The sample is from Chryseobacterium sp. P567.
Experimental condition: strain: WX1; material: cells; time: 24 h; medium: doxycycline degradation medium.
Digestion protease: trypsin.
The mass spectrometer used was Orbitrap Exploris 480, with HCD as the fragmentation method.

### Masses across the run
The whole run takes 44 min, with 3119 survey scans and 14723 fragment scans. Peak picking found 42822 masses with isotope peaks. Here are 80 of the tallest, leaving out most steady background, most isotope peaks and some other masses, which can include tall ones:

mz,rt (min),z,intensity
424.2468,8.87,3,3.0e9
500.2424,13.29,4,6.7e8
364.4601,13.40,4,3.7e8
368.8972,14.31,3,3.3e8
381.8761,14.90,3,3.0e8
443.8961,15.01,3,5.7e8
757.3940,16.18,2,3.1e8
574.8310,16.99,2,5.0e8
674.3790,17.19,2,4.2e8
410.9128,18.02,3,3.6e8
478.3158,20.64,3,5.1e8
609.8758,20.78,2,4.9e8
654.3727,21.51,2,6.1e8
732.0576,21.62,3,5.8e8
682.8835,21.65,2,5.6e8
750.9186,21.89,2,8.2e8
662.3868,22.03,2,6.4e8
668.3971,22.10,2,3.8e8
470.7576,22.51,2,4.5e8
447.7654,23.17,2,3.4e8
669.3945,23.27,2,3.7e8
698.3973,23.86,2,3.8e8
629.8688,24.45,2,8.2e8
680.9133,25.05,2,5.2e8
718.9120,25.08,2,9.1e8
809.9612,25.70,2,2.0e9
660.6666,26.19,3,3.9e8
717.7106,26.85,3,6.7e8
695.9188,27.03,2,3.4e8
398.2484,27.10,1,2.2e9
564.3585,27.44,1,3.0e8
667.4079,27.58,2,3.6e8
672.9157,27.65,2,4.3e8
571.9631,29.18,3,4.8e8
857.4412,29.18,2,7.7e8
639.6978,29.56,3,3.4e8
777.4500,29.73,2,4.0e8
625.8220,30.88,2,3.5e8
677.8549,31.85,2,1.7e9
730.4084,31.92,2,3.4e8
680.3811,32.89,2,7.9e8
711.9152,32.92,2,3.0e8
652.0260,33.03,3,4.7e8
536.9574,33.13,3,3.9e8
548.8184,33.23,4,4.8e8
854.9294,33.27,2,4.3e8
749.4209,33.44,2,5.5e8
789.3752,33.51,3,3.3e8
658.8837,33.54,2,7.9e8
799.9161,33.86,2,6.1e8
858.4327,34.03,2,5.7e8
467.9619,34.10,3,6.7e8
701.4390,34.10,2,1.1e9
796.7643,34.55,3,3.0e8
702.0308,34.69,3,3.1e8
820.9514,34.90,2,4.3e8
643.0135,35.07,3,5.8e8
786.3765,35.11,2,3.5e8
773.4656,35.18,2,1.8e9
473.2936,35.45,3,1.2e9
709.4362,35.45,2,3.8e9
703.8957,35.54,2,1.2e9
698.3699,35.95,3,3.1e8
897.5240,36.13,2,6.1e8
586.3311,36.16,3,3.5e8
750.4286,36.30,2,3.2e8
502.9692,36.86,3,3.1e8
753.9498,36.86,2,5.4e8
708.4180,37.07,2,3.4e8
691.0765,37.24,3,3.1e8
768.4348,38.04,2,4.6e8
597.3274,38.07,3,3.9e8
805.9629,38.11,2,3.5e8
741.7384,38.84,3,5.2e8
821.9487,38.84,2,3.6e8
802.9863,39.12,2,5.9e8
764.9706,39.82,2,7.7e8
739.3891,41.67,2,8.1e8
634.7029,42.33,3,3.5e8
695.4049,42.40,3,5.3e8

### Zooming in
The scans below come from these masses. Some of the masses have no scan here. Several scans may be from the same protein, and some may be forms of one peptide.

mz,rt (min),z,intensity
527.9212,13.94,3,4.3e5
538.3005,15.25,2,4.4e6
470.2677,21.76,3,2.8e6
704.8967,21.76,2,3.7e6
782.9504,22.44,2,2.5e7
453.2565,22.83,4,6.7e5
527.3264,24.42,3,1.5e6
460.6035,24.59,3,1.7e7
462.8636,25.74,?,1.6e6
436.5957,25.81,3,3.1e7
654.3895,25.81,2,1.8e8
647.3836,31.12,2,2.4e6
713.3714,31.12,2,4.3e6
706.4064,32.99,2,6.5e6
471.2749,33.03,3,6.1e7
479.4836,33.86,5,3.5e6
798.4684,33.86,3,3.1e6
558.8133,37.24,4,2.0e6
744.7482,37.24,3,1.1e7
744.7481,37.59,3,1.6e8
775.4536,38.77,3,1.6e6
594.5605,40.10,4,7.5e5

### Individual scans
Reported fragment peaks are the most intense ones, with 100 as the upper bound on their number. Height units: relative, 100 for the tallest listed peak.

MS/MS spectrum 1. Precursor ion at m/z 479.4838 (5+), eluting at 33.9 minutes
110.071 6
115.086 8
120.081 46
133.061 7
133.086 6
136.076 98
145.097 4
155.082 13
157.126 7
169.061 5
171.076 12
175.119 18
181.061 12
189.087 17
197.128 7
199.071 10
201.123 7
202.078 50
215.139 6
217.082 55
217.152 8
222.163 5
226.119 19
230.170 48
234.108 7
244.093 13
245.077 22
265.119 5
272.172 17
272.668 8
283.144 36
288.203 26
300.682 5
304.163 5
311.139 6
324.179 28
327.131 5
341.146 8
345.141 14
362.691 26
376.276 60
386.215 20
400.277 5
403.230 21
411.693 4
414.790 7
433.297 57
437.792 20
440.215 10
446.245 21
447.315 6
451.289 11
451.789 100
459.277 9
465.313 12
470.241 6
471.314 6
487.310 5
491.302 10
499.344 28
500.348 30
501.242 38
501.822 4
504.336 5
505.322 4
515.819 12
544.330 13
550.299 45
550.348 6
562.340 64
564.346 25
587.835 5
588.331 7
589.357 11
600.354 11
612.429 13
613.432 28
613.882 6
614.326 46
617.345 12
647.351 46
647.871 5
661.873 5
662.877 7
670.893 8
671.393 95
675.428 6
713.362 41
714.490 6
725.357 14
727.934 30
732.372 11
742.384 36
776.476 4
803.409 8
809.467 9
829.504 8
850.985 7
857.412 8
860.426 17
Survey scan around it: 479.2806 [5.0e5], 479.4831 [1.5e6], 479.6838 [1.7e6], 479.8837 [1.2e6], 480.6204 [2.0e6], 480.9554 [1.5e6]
Proposed sequence: [TMT6plex]-SEVK[TMT6plex]PQVDIYTIEGK[TMT6plex]
ID confidence: secure
Annotated peaks: {"136.08": "imm Y", "217.15": "y2++", "230.17": "cleaved tag", "272.67": "y3-H2O++", "376.28": "y1", "433.30": "y2", "440.22": "int(PQVD)", "446.25": "b2", "451.79": "b4++", "544.33": "y3-H2O", "562.34": "y3", "564.35": "b6++", "613.88": "b7++", "662.88": "b8-NH3++", "671.39": "b8++", "675.43": "y4", "727.93": "b9++", "776.48": "y5", "809.47": "b10++", "850.99": "b11-H2O++"}

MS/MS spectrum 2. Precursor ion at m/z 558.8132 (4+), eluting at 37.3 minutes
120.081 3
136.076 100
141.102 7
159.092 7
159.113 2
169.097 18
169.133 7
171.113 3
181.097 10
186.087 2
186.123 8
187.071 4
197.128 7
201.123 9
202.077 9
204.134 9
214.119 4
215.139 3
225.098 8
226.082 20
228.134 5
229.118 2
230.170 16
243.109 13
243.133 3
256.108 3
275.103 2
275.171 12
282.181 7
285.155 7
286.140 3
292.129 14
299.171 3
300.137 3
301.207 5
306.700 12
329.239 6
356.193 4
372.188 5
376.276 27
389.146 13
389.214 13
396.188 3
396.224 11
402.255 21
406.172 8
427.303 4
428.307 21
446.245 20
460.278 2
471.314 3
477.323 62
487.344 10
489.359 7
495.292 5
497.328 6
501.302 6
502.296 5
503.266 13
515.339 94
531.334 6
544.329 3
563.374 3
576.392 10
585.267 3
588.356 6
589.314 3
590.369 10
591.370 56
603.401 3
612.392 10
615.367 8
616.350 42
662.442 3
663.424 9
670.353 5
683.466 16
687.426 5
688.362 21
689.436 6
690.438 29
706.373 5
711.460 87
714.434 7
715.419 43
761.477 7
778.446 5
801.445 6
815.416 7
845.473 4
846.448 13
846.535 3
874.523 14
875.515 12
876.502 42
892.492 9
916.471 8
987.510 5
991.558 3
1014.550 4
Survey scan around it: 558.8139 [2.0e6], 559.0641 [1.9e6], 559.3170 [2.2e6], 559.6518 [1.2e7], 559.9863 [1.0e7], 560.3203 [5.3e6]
Proposed sequence: [TMT6plex]-N[Deamidated]GTLVMPAINVNDSVTK[TMT6plex]
ID confidence: probable
Annotated peaks: {"230.17": "cleaved tag", "376.28": "y1", "477.32": "y2", "503.27": "b3", "576.39": "y3", "588.36": "a4", "616.35": "b4", "663.42": "y4", "687.43": "a5", "715.42": "b5", "778.45": "y5", "892.49": "y6", "991.56": "y7", "1014.55": "b8"}

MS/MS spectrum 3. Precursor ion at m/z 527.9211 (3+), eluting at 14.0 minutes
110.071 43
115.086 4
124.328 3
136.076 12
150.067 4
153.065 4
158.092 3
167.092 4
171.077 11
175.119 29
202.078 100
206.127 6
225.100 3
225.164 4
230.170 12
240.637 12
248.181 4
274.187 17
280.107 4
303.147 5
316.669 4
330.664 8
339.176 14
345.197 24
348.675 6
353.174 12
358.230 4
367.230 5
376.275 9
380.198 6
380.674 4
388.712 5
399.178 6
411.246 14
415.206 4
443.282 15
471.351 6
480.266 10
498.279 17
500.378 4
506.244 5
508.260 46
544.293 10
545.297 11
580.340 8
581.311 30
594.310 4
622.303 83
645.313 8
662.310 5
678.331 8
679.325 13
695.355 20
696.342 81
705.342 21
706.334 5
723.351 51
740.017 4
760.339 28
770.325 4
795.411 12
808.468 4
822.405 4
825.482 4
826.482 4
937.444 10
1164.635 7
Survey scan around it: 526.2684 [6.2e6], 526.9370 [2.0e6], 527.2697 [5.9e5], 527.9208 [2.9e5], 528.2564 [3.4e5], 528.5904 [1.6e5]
Proposed sequence: [TMT6plex]-DYNTVDM[Oxidation]SHVR
ID confidence: secure
Annotated peaks: {"110.07": "imm H", "136.08": "imm Y", "158.09": "y1-NH3", "175.12": "y1", "206.13": "y3++", "225.10": "int(SH)", "230.17": "cleaved tag", "240.64": "y4-H2O++", "274.19": "y2", "345.20": "b1", "348.68": "y6-CH4SO++", "380.67": "y6++", "411.25": "y3", "480.27": "a2", "498.28": "y4", "508.26": "b2", "581.31": "y5-CH4SO", "594.31": "a3", "622.30": "b3", "645.31": "y5", "695.36": "a4", "696.34": "y6-CH4SO", "705.34": "b4-H2O", "723.35": "b4", "760.34": "y6", "795.41": "y7-CH4SO", "937.44": "b6"}

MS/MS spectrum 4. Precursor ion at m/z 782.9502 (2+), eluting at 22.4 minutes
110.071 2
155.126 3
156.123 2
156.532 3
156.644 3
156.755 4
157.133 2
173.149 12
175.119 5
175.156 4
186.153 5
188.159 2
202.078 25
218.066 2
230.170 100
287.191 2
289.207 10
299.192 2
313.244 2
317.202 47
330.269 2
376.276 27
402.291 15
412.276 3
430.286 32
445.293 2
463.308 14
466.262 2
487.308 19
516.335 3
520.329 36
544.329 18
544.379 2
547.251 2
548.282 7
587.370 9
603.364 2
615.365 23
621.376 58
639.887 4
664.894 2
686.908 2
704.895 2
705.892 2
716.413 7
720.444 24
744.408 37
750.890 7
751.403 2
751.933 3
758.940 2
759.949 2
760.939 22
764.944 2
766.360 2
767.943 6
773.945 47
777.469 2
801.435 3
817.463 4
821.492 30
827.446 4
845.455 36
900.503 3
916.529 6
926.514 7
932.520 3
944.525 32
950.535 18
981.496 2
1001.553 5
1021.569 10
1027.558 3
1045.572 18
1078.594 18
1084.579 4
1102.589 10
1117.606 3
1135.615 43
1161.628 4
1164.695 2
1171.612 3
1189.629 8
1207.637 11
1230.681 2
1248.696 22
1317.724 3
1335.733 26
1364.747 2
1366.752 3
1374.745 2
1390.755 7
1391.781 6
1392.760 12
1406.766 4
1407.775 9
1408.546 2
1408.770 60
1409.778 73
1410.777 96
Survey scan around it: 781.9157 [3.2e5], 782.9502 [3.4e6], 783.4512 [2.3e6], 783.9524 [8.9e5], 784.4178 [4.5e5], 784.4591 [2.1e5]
Proposed sequence: [TMT6plex]-SLGGAETVTGSK[TMT6plex]
ID confidence: secure
Annotated peaks: {"230.17": "cleaved tag", "289.21": "a1", "317.20": "b1", "376.28": "y1", "402.29": "a2", "412.28": "b2-H2O", "430.29": "b2", "445.29": "y2-H2O", "463.31": "y2", "487.31": "b3", "516.34": "a4", "520.33": "y3", "544.33": "b4", "587.37": "a5", "603.36": "y4-H2O", "615.37": "b5", "621.38": "y4", "716.41": "a6", "720.44": "y5", "744.41": "b6", "773.95": "precursor-H2O++", "817.46": "a7", "821.49": "y6", "827.45": "b7-H2O", "845.46": "b7", "916.53": "a8", "926.51": "b8-H2O", "932.52": "y7-H2O", "944.53": "b8", "950.54": "y7", "1021.57": "y8", "1027.56": "b9-H2O", "1045.57": "b9", "1078.59": "y9", "1084.58": "b10-H2O", "1102.59": "b10", "1117.61": "y10-H2O", "1135.62": "y10", "1161.63": "a11", "1171.61": "b11-H2O", "1189.63": "b11", "1230.68": "y11-H2O", "1248.70": "y11"}

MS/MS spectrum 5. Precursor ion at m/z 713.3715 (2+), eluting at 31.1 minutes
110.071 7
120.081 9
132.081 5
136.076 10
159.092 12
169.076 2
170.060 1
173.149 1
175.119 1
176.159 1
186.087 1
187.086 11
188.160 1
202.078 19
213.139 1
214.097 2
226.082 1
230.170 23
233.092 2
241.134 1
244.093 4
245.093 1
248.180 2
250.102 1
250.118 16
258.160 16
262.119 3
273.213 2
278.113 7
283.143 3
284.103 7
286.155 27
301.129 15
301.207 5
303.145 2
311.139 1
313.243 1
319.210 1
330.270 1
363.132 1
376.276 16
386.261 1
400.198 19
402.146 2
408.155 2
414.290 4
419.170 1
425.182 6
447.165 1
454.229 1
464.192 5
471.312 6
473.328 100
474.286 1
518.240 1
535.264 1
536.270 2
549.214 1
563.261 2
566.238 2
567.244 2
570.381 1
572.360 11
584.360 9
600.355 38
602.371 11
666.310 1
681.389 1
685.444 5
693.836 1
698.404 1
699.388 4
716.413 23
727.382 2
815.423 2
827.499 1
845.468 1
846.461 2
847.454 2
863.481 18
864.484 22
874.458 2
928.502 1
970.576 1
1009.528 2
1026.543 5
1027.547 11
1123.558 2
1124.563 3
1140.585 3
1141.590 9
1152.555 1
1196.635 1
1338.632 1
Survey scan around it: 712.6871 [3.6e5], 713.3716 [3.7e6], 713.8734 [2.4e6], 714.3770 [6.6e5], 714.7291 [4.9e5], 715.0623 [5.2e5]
Proposed sequence: VWNYFNEPK[TMT6plex]
ID confidence: secure
Annotated peaks: {"120.08": "imm F", "136.08": "imm Y", "159.09": "imm W", "226.08": "int(NE-H2O)", "230.17": "cleaved tag", "244.09": "int(NE)", "250.12": "int(NY-CO)", "258.16": "a2", "262.12": "int(FN)", "278.11": "int(NY)", "283.14": "int(YF-CO)", "286.16": "b2", "301.13": "int(WN)", "311.14": "int(YF)", "376.28": "y1", "400.20": "b3", "425.18": "int(NYF)", "464.19": "int(WNY)", "473.33": "y2", "535.26": "a4", "563.26": "b4", "584.36": "y3-H2O", "602.37": "y3", "698.40": "y4-H2O", "699.39": "y4-NH3", "716.41": "y4", "845.47": "y5-H2O", "846.46": "y5-NH3", "863.48": "y5", "1009.53": "y6-NH3", "1026.54": "y6", "1123.56": "y7-NH3", "1140.59": "y7"}

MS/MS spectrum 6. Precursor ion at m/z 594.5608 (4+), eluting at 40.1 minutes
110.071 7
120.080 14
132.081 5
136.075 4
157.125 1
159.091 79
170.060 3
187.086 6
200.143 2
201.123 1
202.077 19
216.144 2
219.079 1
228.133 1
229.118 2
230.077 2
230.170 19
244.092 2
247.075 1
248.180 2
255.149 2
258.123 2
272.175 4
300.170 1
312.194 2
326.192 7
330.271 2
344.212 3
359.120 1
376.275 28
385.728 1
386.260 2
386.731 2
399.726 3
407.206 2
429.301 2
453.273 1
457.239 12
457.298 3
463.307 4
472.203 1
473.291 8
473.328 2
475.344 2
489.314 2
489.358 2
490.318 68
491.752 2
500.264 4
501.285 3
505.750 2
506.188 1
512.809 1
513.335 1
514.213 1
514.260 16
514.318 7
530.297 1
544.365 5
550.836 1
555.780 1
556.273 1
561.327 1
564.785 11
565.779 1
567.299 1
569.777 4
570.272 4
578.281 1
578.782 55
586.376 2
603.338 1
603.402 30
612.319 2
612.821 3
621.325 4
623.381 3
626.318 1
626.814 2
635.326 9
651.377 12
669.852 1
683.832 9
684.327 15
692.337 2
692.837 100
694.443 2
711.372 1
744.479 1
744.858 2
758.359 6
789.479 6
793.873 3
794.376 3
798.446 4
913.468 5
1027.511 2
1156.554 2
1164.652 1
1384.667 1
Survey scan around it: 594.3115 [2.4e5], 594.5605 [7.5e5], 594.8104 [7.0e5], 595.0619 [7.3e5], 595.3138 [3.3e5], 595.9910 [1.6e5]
Proposed sequence: [TMT6plex]-NIGHFDNEIDMAWLNK[TMT6plex]
ID confidence: secure
Annotated peaks: {"110.07": "imm H", "120.08": "imm F", "159.09": "imm W", "201.12": "int(ID-CO)", "219.08": "int(DM-CO)", "228.13": "int(LN)", "229.12": "int(ID)", "230.08": "int(DN)", "230.17": "cleaved tag", "244.09": "int(NE)", "247.08": "int(DM)", "258.12": "int(AW)", "272.18": "int(WL-CO)", "300.17": "int(WL)", "326.19": "b4++", "344.21": "b1", "359.12": "int(DNE)", "376.28": "y1", "386.73": "y4-NH3++", "399.73": "b5++", "429.30": "a2", "457.24": "b6++", "457.30": "b2", "472.20": "int(DNEI)", "473.29": "y2-NH3", "490.32": "y2", "505.75": "b7-NH3++", "506.19": "int(FDNE)", "514.26": "b7++", "514.32": "b3", "569.78": "b8-H2O++", "570.27": "b8-NH3++", "578.78": "b8++", "586.38": "y3-NH3", "603.40": "y3", "623.38": "a4", "626.32": "b9-H2O++", "626.81": "b9-NH3++", "635.33": "b9++", "651.38": "b4", "683.83": "b10-H2O++", "684.33": "b10-NH3++", "692.84": "b10++", "758.36": "b11++", "789.48": "y4", "793.87": "b12++", "794.38": "b12++ M+1", "798.45": "b5", "913.47": "b6", "1027.51": "b7", "1156.55": "b8", "1384.67": "b10"}

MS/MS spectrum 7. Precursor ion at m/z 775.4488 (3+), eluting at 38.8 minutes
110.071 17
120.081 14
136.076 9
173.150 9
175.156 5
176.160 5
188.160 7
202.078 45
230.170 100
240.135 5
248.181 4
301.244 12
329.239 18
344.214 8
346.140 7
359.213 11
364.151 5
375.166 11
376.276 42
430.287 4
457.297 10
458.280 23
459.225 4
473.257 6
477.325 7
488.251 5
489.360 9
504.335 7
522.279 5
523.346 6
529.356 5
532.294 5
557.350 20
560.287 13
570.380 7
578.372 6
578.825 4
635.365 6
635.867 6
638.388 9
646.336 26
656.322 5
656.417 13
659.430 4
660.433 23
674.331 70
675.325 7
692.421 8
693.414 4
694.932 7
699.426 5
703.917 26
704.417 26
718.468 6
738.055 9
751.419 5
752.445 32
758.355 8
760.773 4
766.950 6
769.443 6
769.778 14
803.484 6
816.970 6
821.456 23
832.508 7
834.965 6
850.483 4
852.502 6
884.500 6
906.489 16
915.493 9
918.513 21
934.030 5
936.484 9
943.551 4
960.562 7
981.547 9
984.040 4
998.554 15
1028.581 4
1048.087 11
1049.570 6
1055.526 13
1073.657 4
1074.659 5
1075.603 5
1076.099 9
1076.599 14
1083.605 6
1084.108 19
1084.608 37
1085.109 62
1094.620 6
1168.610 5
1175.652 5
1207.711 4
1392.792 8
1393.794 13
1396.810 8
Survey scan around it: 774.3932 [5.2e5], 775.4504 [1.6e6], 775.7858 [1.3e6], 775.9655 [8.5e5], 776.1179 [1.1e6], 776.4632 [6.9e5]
Proposed sequence: [TMT6plex]-VEVVFDK[TMT6plex]IDENTTK[TMT6plex]
ID confidence: secure
Annotated peaks: {"120.08": "imm F", "230.17": "cleaved tag", "301.24": "a1", "329.24": "b1", "376.28": "y1", "430.29": "a2", "458.28": "b2", "477.33": "y2", "529.36": "a3", "557.35": "b3", "578.37": "y3", "638.39": "b7++", "656.42": "b4", "692.42": "y4", "694.93": "b8++", "703.92": "y8++", "704.42": "y8++ M+1", "752.45": "b9++", "769.44": "precursor-H2O+++", "769.78": "precursor-NH3+++", "803.48": "b5", "816.97": "b10++", "821.46": "y5", "834.97": "y10++", "884.50": "y11++", "918.51": "b6", "934.03": "y12++", "936.48": "y6", "998.55": "y13++", "1049.57": "y7"}
Further peaks fit a co-eluting peptide: [TMT6plex]-NIIESEIFK[TMT6plex] (2+, m/z 775.96): b2 457.30, y2 523.35, b3 570.38, b4 699.43, y5 852.50, b6 915.49, y6 981.55, b7 1028.58, b8 1175.65, y8 1207.71

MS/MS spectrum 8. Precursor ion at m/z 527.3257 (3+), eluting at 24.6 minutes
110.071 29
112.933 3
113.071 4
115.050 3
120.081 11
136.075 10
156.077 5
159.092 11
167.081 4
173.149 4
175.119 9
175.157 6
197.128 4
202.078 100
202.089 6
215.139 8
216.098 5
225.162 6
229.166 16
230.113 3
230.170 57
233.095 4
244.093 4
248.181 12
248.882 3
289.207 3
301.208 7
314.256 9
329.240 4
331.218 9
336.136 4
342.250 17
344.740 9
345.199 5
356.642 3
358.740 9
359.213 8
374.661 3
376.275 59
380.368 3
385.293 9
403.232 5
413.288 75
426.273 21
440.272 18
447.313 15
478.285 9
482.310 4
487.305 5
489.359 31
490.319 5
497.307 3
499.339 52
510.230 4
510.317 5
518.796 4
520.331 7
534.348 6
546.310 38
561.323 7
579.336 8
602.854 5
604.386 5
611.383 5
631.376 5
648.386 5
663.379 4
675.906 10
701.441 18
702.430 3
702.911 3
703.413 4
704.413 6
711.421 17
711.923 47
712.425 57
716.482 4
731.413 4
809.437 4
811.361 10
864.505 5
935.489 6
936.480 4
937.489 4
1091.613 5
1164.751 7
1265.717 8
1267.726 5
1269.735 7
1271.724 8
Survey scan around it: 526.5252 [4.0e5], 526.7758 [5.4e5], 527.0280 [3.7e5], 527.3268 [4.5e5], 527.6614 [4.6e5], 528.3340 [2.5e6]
Proposed sequence: [TMT6plex]-EK[TMT6plex]YPDLK[TMT6plex]
ID confidence: secure
Annotated peaks: {"136.08": "imm Y", "230.17": "cleaved tag", "331.22": "a1", "358.74": "b2++", "359.21": "b1", "376.28": "y1", "440.27": "b3++", "489.36": "y2", "546.31": "b5++", "602.85": "b6++", "604.39": "y3", "611.38": "y6++", "701.44": "y4", "864.51": "y5", "1091.61": "b5"}

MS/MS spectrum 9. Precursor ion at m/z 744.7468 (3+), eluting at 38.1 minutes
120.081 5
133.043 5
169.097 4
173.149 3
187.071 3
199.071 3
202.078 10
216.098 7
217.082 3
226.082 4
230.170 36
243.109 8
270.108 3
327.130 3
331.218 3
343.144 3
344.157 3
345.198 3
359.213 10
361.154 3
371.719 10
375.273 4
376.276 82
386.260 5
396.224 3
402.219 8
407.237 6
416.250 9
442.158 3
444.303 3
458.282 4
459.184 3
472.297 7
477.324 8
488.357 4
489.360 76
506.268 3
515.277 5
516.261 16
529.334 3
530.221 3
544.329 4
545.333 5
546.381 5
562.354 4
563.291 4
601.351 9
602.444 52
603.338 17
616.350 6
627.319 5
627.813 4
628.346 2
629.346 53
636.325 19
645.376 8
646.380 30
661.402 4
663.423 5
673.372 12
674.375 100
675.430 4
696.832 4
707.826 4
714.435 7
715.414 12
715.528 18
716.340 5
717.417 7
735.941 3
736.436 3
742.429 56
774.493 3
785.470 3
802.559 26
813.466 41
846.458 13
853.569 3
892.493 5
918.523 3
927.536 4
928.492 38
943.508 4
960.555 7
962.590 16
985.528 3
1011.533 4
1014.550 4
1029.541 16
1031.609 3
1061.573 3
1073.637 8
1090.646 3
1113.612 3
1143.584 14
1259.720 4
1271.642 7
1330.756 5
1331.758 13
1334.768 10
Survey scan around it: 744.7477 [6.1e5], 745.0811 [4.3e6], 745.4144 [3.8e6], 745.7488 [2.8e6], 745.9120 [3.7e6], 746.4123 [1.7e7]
Same neutral mass as scan 2, in a different charge state. Shared peaks include that scan's b4, b5, b8, y1, y2, y4 and y6.
Proposed sequence: [TMT6plex]-N[Deamidated]GTLVMPAINVNDSVTK[TMT6plex]
ID confidence: favoured
Annotated peaks: {"230.17": "cleaved tag", "345.20": "b1", "376.28": "y1", "402.22": "b2", "477.32": "y2", "616.35": "b4", "663.42": "y4", "715.41": "b5", "846.46": "b6", "892.49": "y6", "943.51": "b7", "1014.55": "b8"}

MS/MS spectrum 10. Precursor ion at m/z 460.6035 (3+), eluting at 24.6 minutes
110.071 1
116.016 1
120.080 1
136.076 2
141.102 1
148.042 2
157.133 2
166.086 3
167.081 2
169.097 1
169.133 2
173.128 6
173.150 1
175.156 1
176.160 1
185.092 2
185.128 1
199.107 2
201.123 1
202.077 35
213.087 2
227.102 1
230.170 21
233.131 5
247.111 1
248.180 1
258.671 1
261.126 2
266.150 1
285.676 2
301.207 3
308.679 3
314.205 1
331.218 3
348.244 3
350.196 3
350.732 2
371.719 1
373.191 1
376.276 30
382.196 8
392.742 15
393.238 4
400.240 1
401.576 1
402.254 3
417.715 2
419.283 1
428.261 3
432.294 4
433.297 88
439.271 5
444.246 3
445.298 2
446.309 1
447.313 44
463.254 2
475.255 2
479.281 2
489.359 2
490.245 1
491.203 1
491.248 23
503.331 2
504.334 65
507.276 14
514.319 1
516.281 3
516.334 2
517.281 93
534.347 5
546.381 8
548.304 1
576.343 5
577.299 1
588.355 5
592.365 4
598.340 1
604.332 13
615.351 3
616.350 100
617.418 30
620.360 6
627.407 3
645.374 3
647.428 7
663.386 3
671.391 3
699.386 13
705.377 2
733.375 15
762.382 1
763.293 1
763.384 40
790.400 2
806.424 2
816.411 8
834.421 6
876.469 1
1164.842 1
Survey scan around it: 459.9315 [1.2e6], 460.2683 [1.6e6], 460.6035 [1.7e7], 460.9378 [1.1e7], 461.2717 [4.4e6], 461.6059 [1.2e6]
Proposed sequence: [TMT6plex]-ATDVM[Oxidation]LAGK[TMT6plex]
ID confidence: secure
Annotated peaks: {"157.13": "int(LA-CO)", "185.13": "int(LA)", "230.17": "cleaved tag", "233.13": "int(M[Oxidation]L-CO)", "247.11": "int(VM[Oxidation])", "261.13": "int(M[Oxidation]L)", "301.21": "b1", "376.28": "y1", "402.25": "b2", "433.30": "y2", "439.27": "precursor-CH4SO+++", "504.33": "y3", "517.28": "b3", "588.36": "a4", "598.34": "b4-H2O", "616.35": "b4", "617.42": "y4", "699.39": "b5-CH4SO", "763.38": "b5", "876.47": "b6"}

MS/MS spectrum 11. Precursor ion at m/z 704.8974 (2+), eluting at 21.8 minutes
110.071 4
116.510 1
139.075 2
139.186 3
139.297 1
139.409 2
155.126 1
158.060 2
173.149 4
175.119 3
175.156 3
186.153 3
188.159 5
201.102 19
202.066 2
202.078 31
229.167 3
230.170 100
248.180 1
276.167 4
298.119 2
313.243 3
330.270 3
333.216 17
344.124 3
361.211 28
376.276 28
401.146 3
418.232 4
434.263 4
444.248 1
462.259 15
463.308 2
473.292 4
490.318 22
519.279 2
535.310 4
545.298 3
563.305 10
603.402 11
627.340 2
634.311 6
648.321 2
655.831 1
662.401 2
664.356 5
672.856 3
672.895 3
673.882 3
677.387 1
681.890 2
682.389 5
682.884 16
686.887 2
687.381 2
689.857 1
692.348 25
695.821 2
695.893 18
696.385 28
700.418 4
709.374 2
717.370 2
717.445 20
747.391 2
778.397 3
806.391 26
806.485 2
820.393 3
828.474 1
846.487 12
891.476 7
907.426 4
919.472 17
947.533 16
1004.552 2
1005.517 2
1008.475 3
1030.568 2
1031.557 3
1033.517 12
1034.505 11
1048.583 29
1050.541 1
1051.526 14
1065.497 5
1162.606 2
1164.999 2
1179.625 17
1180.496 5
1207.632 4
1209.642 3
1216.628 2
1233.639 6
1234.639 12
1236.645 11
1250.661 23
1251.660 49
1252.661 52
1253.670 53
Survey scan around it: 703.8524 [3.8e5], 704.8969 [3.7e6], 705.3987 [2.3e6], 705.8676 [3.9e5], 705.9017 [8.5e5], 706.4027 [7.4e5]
Proposed sequence: [TMT6plex]-MTTENLNK[TMT6plex]
ID confidence: secure
Annotated peaks: {"230.17": "cleaved tag", "333.22": "a1", "361.21": "b1", "376.28": "y1", "434.26": "a2", "444.25": "b2-H2O", "462.26": "b2", "473.29": "y2-NH3", "490.32": "y2", "535.31": "a3", "545.30": "b3-H2O", "563.31": "b3", "603.40": "y3", "664.36": "a4", "692.35": "b4", "695.89": "precursor-H2O++", "696.39": "precursor-NH3++", "700.42": "y4-NH3", "717.45": "y4", "778.40": "a5", "806.39": "b5", "828.47": "y5-H2O", "846.49": "y5", "891.48": "a6", "919.47": "b6", "947.53": "y6", "1005.52": "a7", "1030.57": "y7-H2O", "1031.56": "y7-NH3", "1033.52": "b7", "1048.58": "y7"}

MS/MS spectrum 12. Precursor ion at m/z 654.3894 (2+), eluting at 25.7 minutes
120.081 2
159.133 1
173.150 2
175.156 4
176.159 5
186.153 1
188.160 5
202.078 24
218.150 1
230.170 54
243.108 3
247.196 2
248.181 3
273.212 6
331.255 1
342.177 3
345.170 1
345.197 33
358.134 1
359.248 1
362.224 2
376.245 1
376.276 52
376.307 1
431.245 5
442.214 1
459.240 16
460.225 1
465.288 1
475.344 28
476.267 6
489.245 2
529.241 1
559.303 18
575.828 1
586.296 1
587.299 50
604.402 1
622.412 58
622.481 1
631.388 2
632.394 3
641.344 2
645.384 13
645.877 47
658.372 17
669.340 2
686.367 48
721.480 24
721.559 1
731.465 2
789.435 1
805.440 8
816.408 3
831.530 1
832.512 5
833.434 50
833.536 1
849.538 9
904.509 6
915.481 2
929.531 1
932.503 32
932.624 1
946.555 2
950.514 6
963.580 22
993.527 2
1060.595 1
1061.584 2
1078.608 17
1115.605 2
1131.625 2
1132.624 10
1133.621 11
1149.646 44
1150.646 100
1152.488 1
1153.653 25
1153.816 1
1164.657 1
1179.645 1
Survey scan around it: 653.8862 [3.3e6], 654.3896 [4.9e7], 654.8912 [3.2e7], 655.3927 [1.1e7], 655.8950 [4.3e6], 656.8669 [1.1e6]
Proposed sequence: [TMT6plex]-DNQVFVK[TMT6plex]
ID confidence: secure
Annotated peaks: {"120.08": "imm F", "230.17": "cleaved tag", "243.11": "int(NQ)", "342.18": "int(NQV)", "345.20": "b1", "359.25": "y1-NH3", "376.28": "y1", "431.25": "a2", "442.21": "b2-NH3", "459.24": "b2", "475.34": "y2", "489.25": "int(NQVF)", "559.30": "a3", "587.30": "b3", "604.40": "y3-H2O", "622.41": "y3", "645.38": "precursor-H2O++", "645.88": "precursor-NH3++", "658.37": "a4", "669.34": "b4-NH3", "686.37": "b4", "721.48": "y4", "805.44": "a5", "816.41": "b5-NH3", "832.51": "y5-NH3", "833.43": "b5", "849.54": "y5", "904.51": "a6", "915.48": "b6-NH3", "932.50": "b6", "946.56": "y6-NH3", "963.58": "y6"}

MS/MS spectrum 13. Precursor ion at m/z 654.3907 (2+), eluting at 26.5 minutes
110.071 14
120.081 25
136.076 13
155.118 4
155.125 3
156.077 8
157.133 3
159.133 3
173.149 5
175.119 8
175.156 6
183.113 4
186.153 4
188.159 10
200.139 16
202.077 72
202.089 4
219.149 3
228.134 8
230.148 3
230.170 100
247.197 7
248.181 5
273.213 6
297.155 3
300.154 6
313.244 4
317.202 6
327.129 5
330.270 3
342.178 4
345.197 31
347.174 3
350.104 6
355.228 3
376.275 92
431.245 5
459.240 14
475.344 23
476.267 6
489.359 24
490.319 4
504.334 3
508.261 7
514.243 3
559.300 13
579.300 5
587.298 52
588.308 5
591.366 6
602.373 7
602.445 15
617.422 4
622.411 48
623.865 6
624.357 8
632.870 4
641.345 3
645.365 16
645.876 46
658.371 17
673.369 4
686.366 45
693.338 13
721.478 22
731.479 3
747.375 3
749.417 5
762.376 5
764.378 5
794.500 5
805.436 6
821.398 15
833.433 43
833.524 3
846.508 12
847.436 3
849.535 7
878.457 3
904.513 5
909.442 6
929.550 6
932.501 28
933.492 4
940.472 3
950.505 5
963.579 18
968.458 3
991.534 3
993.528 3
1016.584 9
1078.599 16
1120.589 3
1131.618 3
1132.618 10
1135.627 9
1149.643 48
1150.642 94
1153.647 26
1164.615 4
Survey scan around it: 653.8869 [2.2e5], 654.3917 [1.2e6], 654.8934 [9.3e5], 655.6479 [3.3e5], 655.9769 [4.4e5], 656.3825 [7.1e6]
The same precursor as scan 12. Recurring here: that scan's b5, b6, y1, y2, y3, y4, y5 and y6.
Proposed sequence: [TMT6plex]-DNQVFVK[TMT6plex]
ID confidence: secure
Annotated peaks: {"120.08": "imm F", "230.17": "cleaved tag", "317.20": "a1", "342.18": "int(NQV)", "345.20": "b1", "376.28": "y1", "431.25": "a2", "459.24": "b2", "475.34": "y2", "559.30": "a3", "587.30": "b3", "622.41": "y3", "645.88": "precursor-NH3++", "658.37": "a4", "686.37": "b4", "721.48": "y4", "805.44": "a5", "833.43": "b5", "849.54": "y5", "904.51": "a6", "932.50": "b6", "963.58": "y6"}

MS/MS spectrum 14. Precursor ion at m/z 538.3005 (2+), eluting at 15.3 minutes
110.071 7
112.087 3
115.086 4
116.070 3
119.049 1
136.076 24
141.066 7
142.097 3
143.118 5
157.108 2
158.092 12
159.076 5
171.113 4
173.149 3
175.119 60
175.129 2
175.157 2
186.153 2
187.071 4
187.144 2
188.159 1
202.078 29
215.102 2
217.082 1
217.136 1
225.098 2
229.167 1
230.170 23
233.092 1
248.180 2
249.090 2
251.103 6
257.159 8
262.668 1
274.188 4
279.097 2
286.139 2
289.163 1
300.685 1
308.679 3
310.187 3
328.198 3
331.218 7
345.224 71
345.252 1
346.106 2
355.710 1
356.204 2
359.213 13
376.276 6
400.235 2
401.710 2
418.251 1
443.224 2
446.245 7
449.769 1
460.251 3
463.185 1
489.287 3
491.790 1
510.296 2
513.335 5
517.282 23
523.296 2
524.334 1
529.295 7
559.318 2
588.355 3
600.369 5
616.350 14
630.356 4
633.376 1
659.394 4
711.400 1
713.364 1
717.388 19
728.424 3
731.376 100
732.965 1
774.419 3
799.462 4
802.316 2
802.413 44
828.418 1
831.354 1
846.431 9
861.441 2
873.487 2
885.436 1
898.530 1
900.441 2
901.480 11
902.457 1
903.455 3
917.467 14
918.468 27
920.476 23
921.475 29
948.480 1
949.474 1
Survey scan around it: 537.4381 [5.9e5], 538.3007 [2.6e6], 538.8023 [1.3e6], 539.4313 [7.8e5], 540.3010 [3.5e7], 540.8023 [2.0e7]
Proposed sequence: [TMT6plex]-ESAVDAVR
ID confidence: secure
Annotated peaks: {"112.09": "imm R-NH3", "141.07": "int(SA-H2O)", "143.12": "int(AV-CO)", "157.11": "y1-H2O", "158.09": "y1-NH3", "159.08": "int(SA)", "171.11": "int(AV)", "175.12": "y1", "187.07": "int(DA)", "215.10": "int(VD)", "230.17": "cleaved tag", "257.16": "y2-NH3", "274.19": "y2", "286.14": "int(AVD)", "328.20": "y3-NH3", "331.22": "a1", "345.22": "y3", "359.21": "b1", "418.25": "a2", "443.22": "y4-NH3", "446.25": "b2", "460.25": "y4", "489.29": "a3", "517.28": "b3", "529.30": "precursor-H2O++", "559.32": "y5", "588.36": "a4", "616.35": "b4", "630.36": "y6", "713.36": "b5-H2O", "717.39": "y7", "731.38": "b5", "774.42": "a6", "802.41": "b6", "873.49": "a7", "901.48": "b7"}

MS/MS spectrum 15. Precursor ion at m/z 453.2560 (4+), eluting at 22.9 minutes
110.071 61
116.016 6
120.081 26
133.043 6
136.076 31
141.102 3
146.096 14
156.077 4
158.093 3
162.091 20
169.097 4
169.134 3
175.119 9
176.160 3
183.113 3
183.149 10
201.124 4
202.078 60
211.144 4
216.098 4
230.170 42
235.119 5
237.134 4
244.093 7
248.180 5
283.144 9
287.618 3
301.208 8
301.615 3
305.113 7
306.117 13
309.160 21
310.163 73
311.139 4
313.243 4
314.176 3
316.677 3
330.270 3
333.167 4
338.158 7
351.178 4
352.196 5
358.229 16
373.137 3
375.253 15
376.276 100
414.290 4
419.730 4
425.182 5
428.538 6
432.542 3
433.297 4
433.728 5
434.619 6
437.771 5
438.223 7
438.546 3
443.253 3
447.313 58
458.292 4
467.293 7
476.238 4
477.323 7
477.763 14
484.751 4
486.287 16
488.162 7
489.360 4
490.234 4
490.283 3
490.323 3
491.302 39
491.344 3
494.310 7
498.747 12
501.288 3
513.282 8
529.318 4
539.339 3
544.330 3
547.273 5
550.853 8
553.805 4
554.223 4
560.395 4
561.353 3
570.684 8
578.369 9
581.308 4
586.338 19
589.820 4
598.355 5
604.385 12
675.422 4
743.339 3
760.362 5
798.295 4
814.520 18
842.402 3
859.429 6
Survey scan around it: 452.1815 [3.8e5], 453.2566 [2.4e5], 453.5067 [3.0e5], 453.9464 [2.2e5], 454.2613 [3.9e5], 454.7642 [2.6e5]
Proposed sequence: [TMT6plex]-AGQC[Carbamidomethyl]NVHPIIDK[TMT6plex]
ID confidence: secure
Annotated peaks: {"110.07": "imm H", "133.04": "imm C(cam)", "230.17": "cleaved tag", "301.21": "b1", "351.18": "int(NVH)", "358.23": "b2", "376.28": "y1", "458.29": "a3", "467.29": "y6-H2O++", "486.29": "b3", "490.23": "b7-NH3++", "491.30": "y2", "498.75": "b7++", "547.27": "b8++", "604.39": "y3", "743.34": "b5-NH3", "760.36": "b5", "814.52": "y5", "842.40": "b6-NH3", "859.43": "b6"}

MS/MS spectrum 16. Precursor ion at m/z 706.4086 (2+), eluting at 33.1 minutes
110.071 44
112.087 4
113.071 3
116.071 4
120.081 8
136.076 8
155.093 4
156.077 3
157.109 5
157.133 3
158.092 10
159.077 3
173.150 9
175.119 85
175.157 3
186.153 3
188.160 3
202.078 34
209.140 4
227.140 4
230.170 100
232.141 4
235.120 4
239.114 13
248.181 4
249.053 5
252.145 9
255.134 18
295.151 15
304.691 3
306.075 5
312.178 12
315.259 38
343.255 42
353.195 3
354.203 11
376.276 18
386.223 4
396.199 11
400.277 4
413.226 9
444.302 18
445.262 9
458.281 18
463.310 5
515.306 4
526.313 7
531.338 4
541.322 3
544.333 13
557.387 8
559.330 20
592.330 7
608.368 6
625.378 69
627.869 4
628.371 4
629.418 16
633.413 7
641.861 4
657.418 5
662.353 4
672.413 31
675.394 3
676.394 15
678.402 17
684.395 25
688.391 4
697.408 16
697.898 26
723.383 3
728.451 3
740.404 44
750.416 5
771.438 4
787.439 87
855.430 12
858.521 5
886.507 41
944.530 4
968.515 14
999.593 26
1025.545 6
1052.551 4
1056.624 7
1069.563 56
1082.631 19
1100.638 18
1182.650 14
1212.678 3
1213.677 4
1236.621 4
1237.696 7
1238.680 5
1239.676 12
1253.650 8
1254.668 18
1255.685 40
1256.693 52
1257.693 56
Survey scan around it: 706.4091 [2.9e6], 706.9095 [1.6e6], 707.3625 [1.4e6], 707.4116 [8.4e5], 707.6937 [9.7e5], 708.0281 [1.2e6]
Proposed sequence: [TMT6plex]-ITLDDVITHR
ID confidence: secure
Annotated peaks: {"110.07": "imm H", "112.09": "imm R-NH3", "157.11": "y1-H2O", "158.09": "y1-NH3", "175.12": "y1", "230.17": "cleaved tag", "239.11": "int(TH)", "295.15": "y2-NH3", "312.18": "y2", "315.26": "a1", "343.26": "b1", "396.20": "y3-NH3", "413.23": "y3", "444.30": "b2", "526.31": "y4", "557.39": "b3", "625.38": "y5", "672.41": "b4", "697.41": "precursor-H2O++", "697.90": "precursor-NH3++", "723.38": "y6-NH3", "740.40": "y6", "787.44": "b5", "855.43": "y7", "886.51": "b6", "968.52": "y8", "999.59": "b7", "1069.56": "y9", "1082.63": "b8-H2O", "1100.64": "b8", "1237.70": "b9"}

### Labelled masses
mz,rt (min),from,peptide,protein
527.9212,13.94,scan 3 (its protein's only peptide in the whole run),[TMT6plex]-DYNTVDM[Oxidation]SHVR,bglX (rests on one peptide)
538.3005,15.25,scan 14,[TMT6plex]-ESAVDAVR,ahcY
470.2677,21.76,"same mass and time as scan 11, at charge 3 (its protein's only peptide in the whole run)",[TMT6plex]-MTTENLNK[TMT6plex],Patatin (A0A411DIQ9) (rests on one peptide)
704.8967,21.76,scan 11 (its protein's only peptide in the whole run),[TMT6plex]-MTTENLNK[TMT6plex],Patatin (A0A411DIQ9) (rests on one peptide)
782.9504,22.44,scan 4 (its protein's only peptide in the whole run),[TMT6plex]-SLGGAETVTGSK[TMT6plex],MBL fold metallo-hydrolase (A0A411DTL2) (rests on one peptide)
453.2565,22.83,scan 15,[TMT6plex]-AGQC[Carbamidomethyl]NVHPIIDK[TMT6plex],Glutathione-dependent formaldehyde dehydrogenase (A0A411DMQ7)
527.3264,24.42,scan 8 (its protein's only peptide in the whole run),[TMT6plex]-EK[TMT6plex]YPDLK[TMT6plex],DNA-binding response regulator (A0AAD1DVU5) (rests on one peptide)
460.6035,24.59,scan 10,[TMT6plex]-ATDVM[Oxidation]LAGK[TMT6plex],ahcY
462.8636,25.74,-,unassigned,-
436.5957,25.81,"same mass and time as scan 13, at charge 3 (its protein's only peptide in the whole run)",[TMT6plex]-DNQVFVK[TMT6plex],NifU family protein (A0A0N1KRZ3) (rests on one peptide)
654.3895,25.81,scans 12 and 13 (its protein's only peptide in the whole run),[TMT6plex]-DNQVFVK[TMT6plex],NifU family protein (A0A0N1KRZ3) (rests on one peptide)
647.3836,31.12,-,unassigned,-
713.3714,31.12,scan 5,VWNYFNEPK[TMT6plex],Activator of HSP90 ATPase (A0A411DM70)
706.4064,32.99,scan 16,[TMT6plex]-ITLDDVITHR,Glutathione-dependent formaldehyde dehydrogenase (A0A411DMQ7)
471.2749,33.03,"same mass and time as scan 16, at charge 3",[TMT6plex]-ITLDDVITHR,Glutathione-dependent formaldehyde dehydrogenase (A0A411DMQ7)
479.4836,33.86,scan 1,[TMT6plex]-SEVK[TMT6plex]PQVDIYTIEGK[TMT6plex],ahcY
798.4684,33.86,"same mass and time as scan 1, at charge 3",[TMT6plex]-SEVK[TMT6plex]PQVDIYTIEGK[TMT6plex],ahcY
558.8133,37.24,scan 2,[TMT6plex]-N[Deamidated]GTLVMPAINVNDSVTK[TMT6plex],ahcY
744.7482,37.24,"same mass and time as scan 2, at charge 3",[TMT6plex]-N[Deamidated]GTLVMPAINVNDSVTK[TMT6plex],ahcY
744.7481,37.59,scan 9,[TMT6plex]-N[Deamidated]GTLVMPAINVNDSVTK[TMT6plex] (uncertain),"ahcY, if the peptide is right"
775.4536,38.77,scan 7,[TMT6plex]-VEVVFDK[TMT6plex]IDENTTK[TMT6plex],Activator of HSP90 ATPase (A0A411DM70)
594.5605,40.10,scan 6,[TMT6plex]-NIGHFDNEIDMAWLNK[TMT6plex],ahcY

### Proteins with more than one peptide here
- Scans 1, 2, 6, 10 and 14: 5 peptides of Adenosylhomocysteinase (ahcY, A0A411DIU6, Chryseobacterium indologenes). These scans cover residues 175-191, 202-209, 211-219, 303-318 and 325-339 of its 437 residues. Scan 9 may belong here too.
- Scans 5 and 7: 2 peptides of Activator of HSP90 ATPase (EU348_09775, A0A411DM70, Chryseobacterium indologenes). These scans cover residues 17-25 and 90-103 of its 137 residues.
- Scans 15 and 16: 2 peptides of Glutathione-dependent formaldehyde dehydrogenase (EU348_10755, A0A411DMQ7, Chryseobacterium indologenes). These scans cover residues 329-340 and 350-359 of its 392 residues.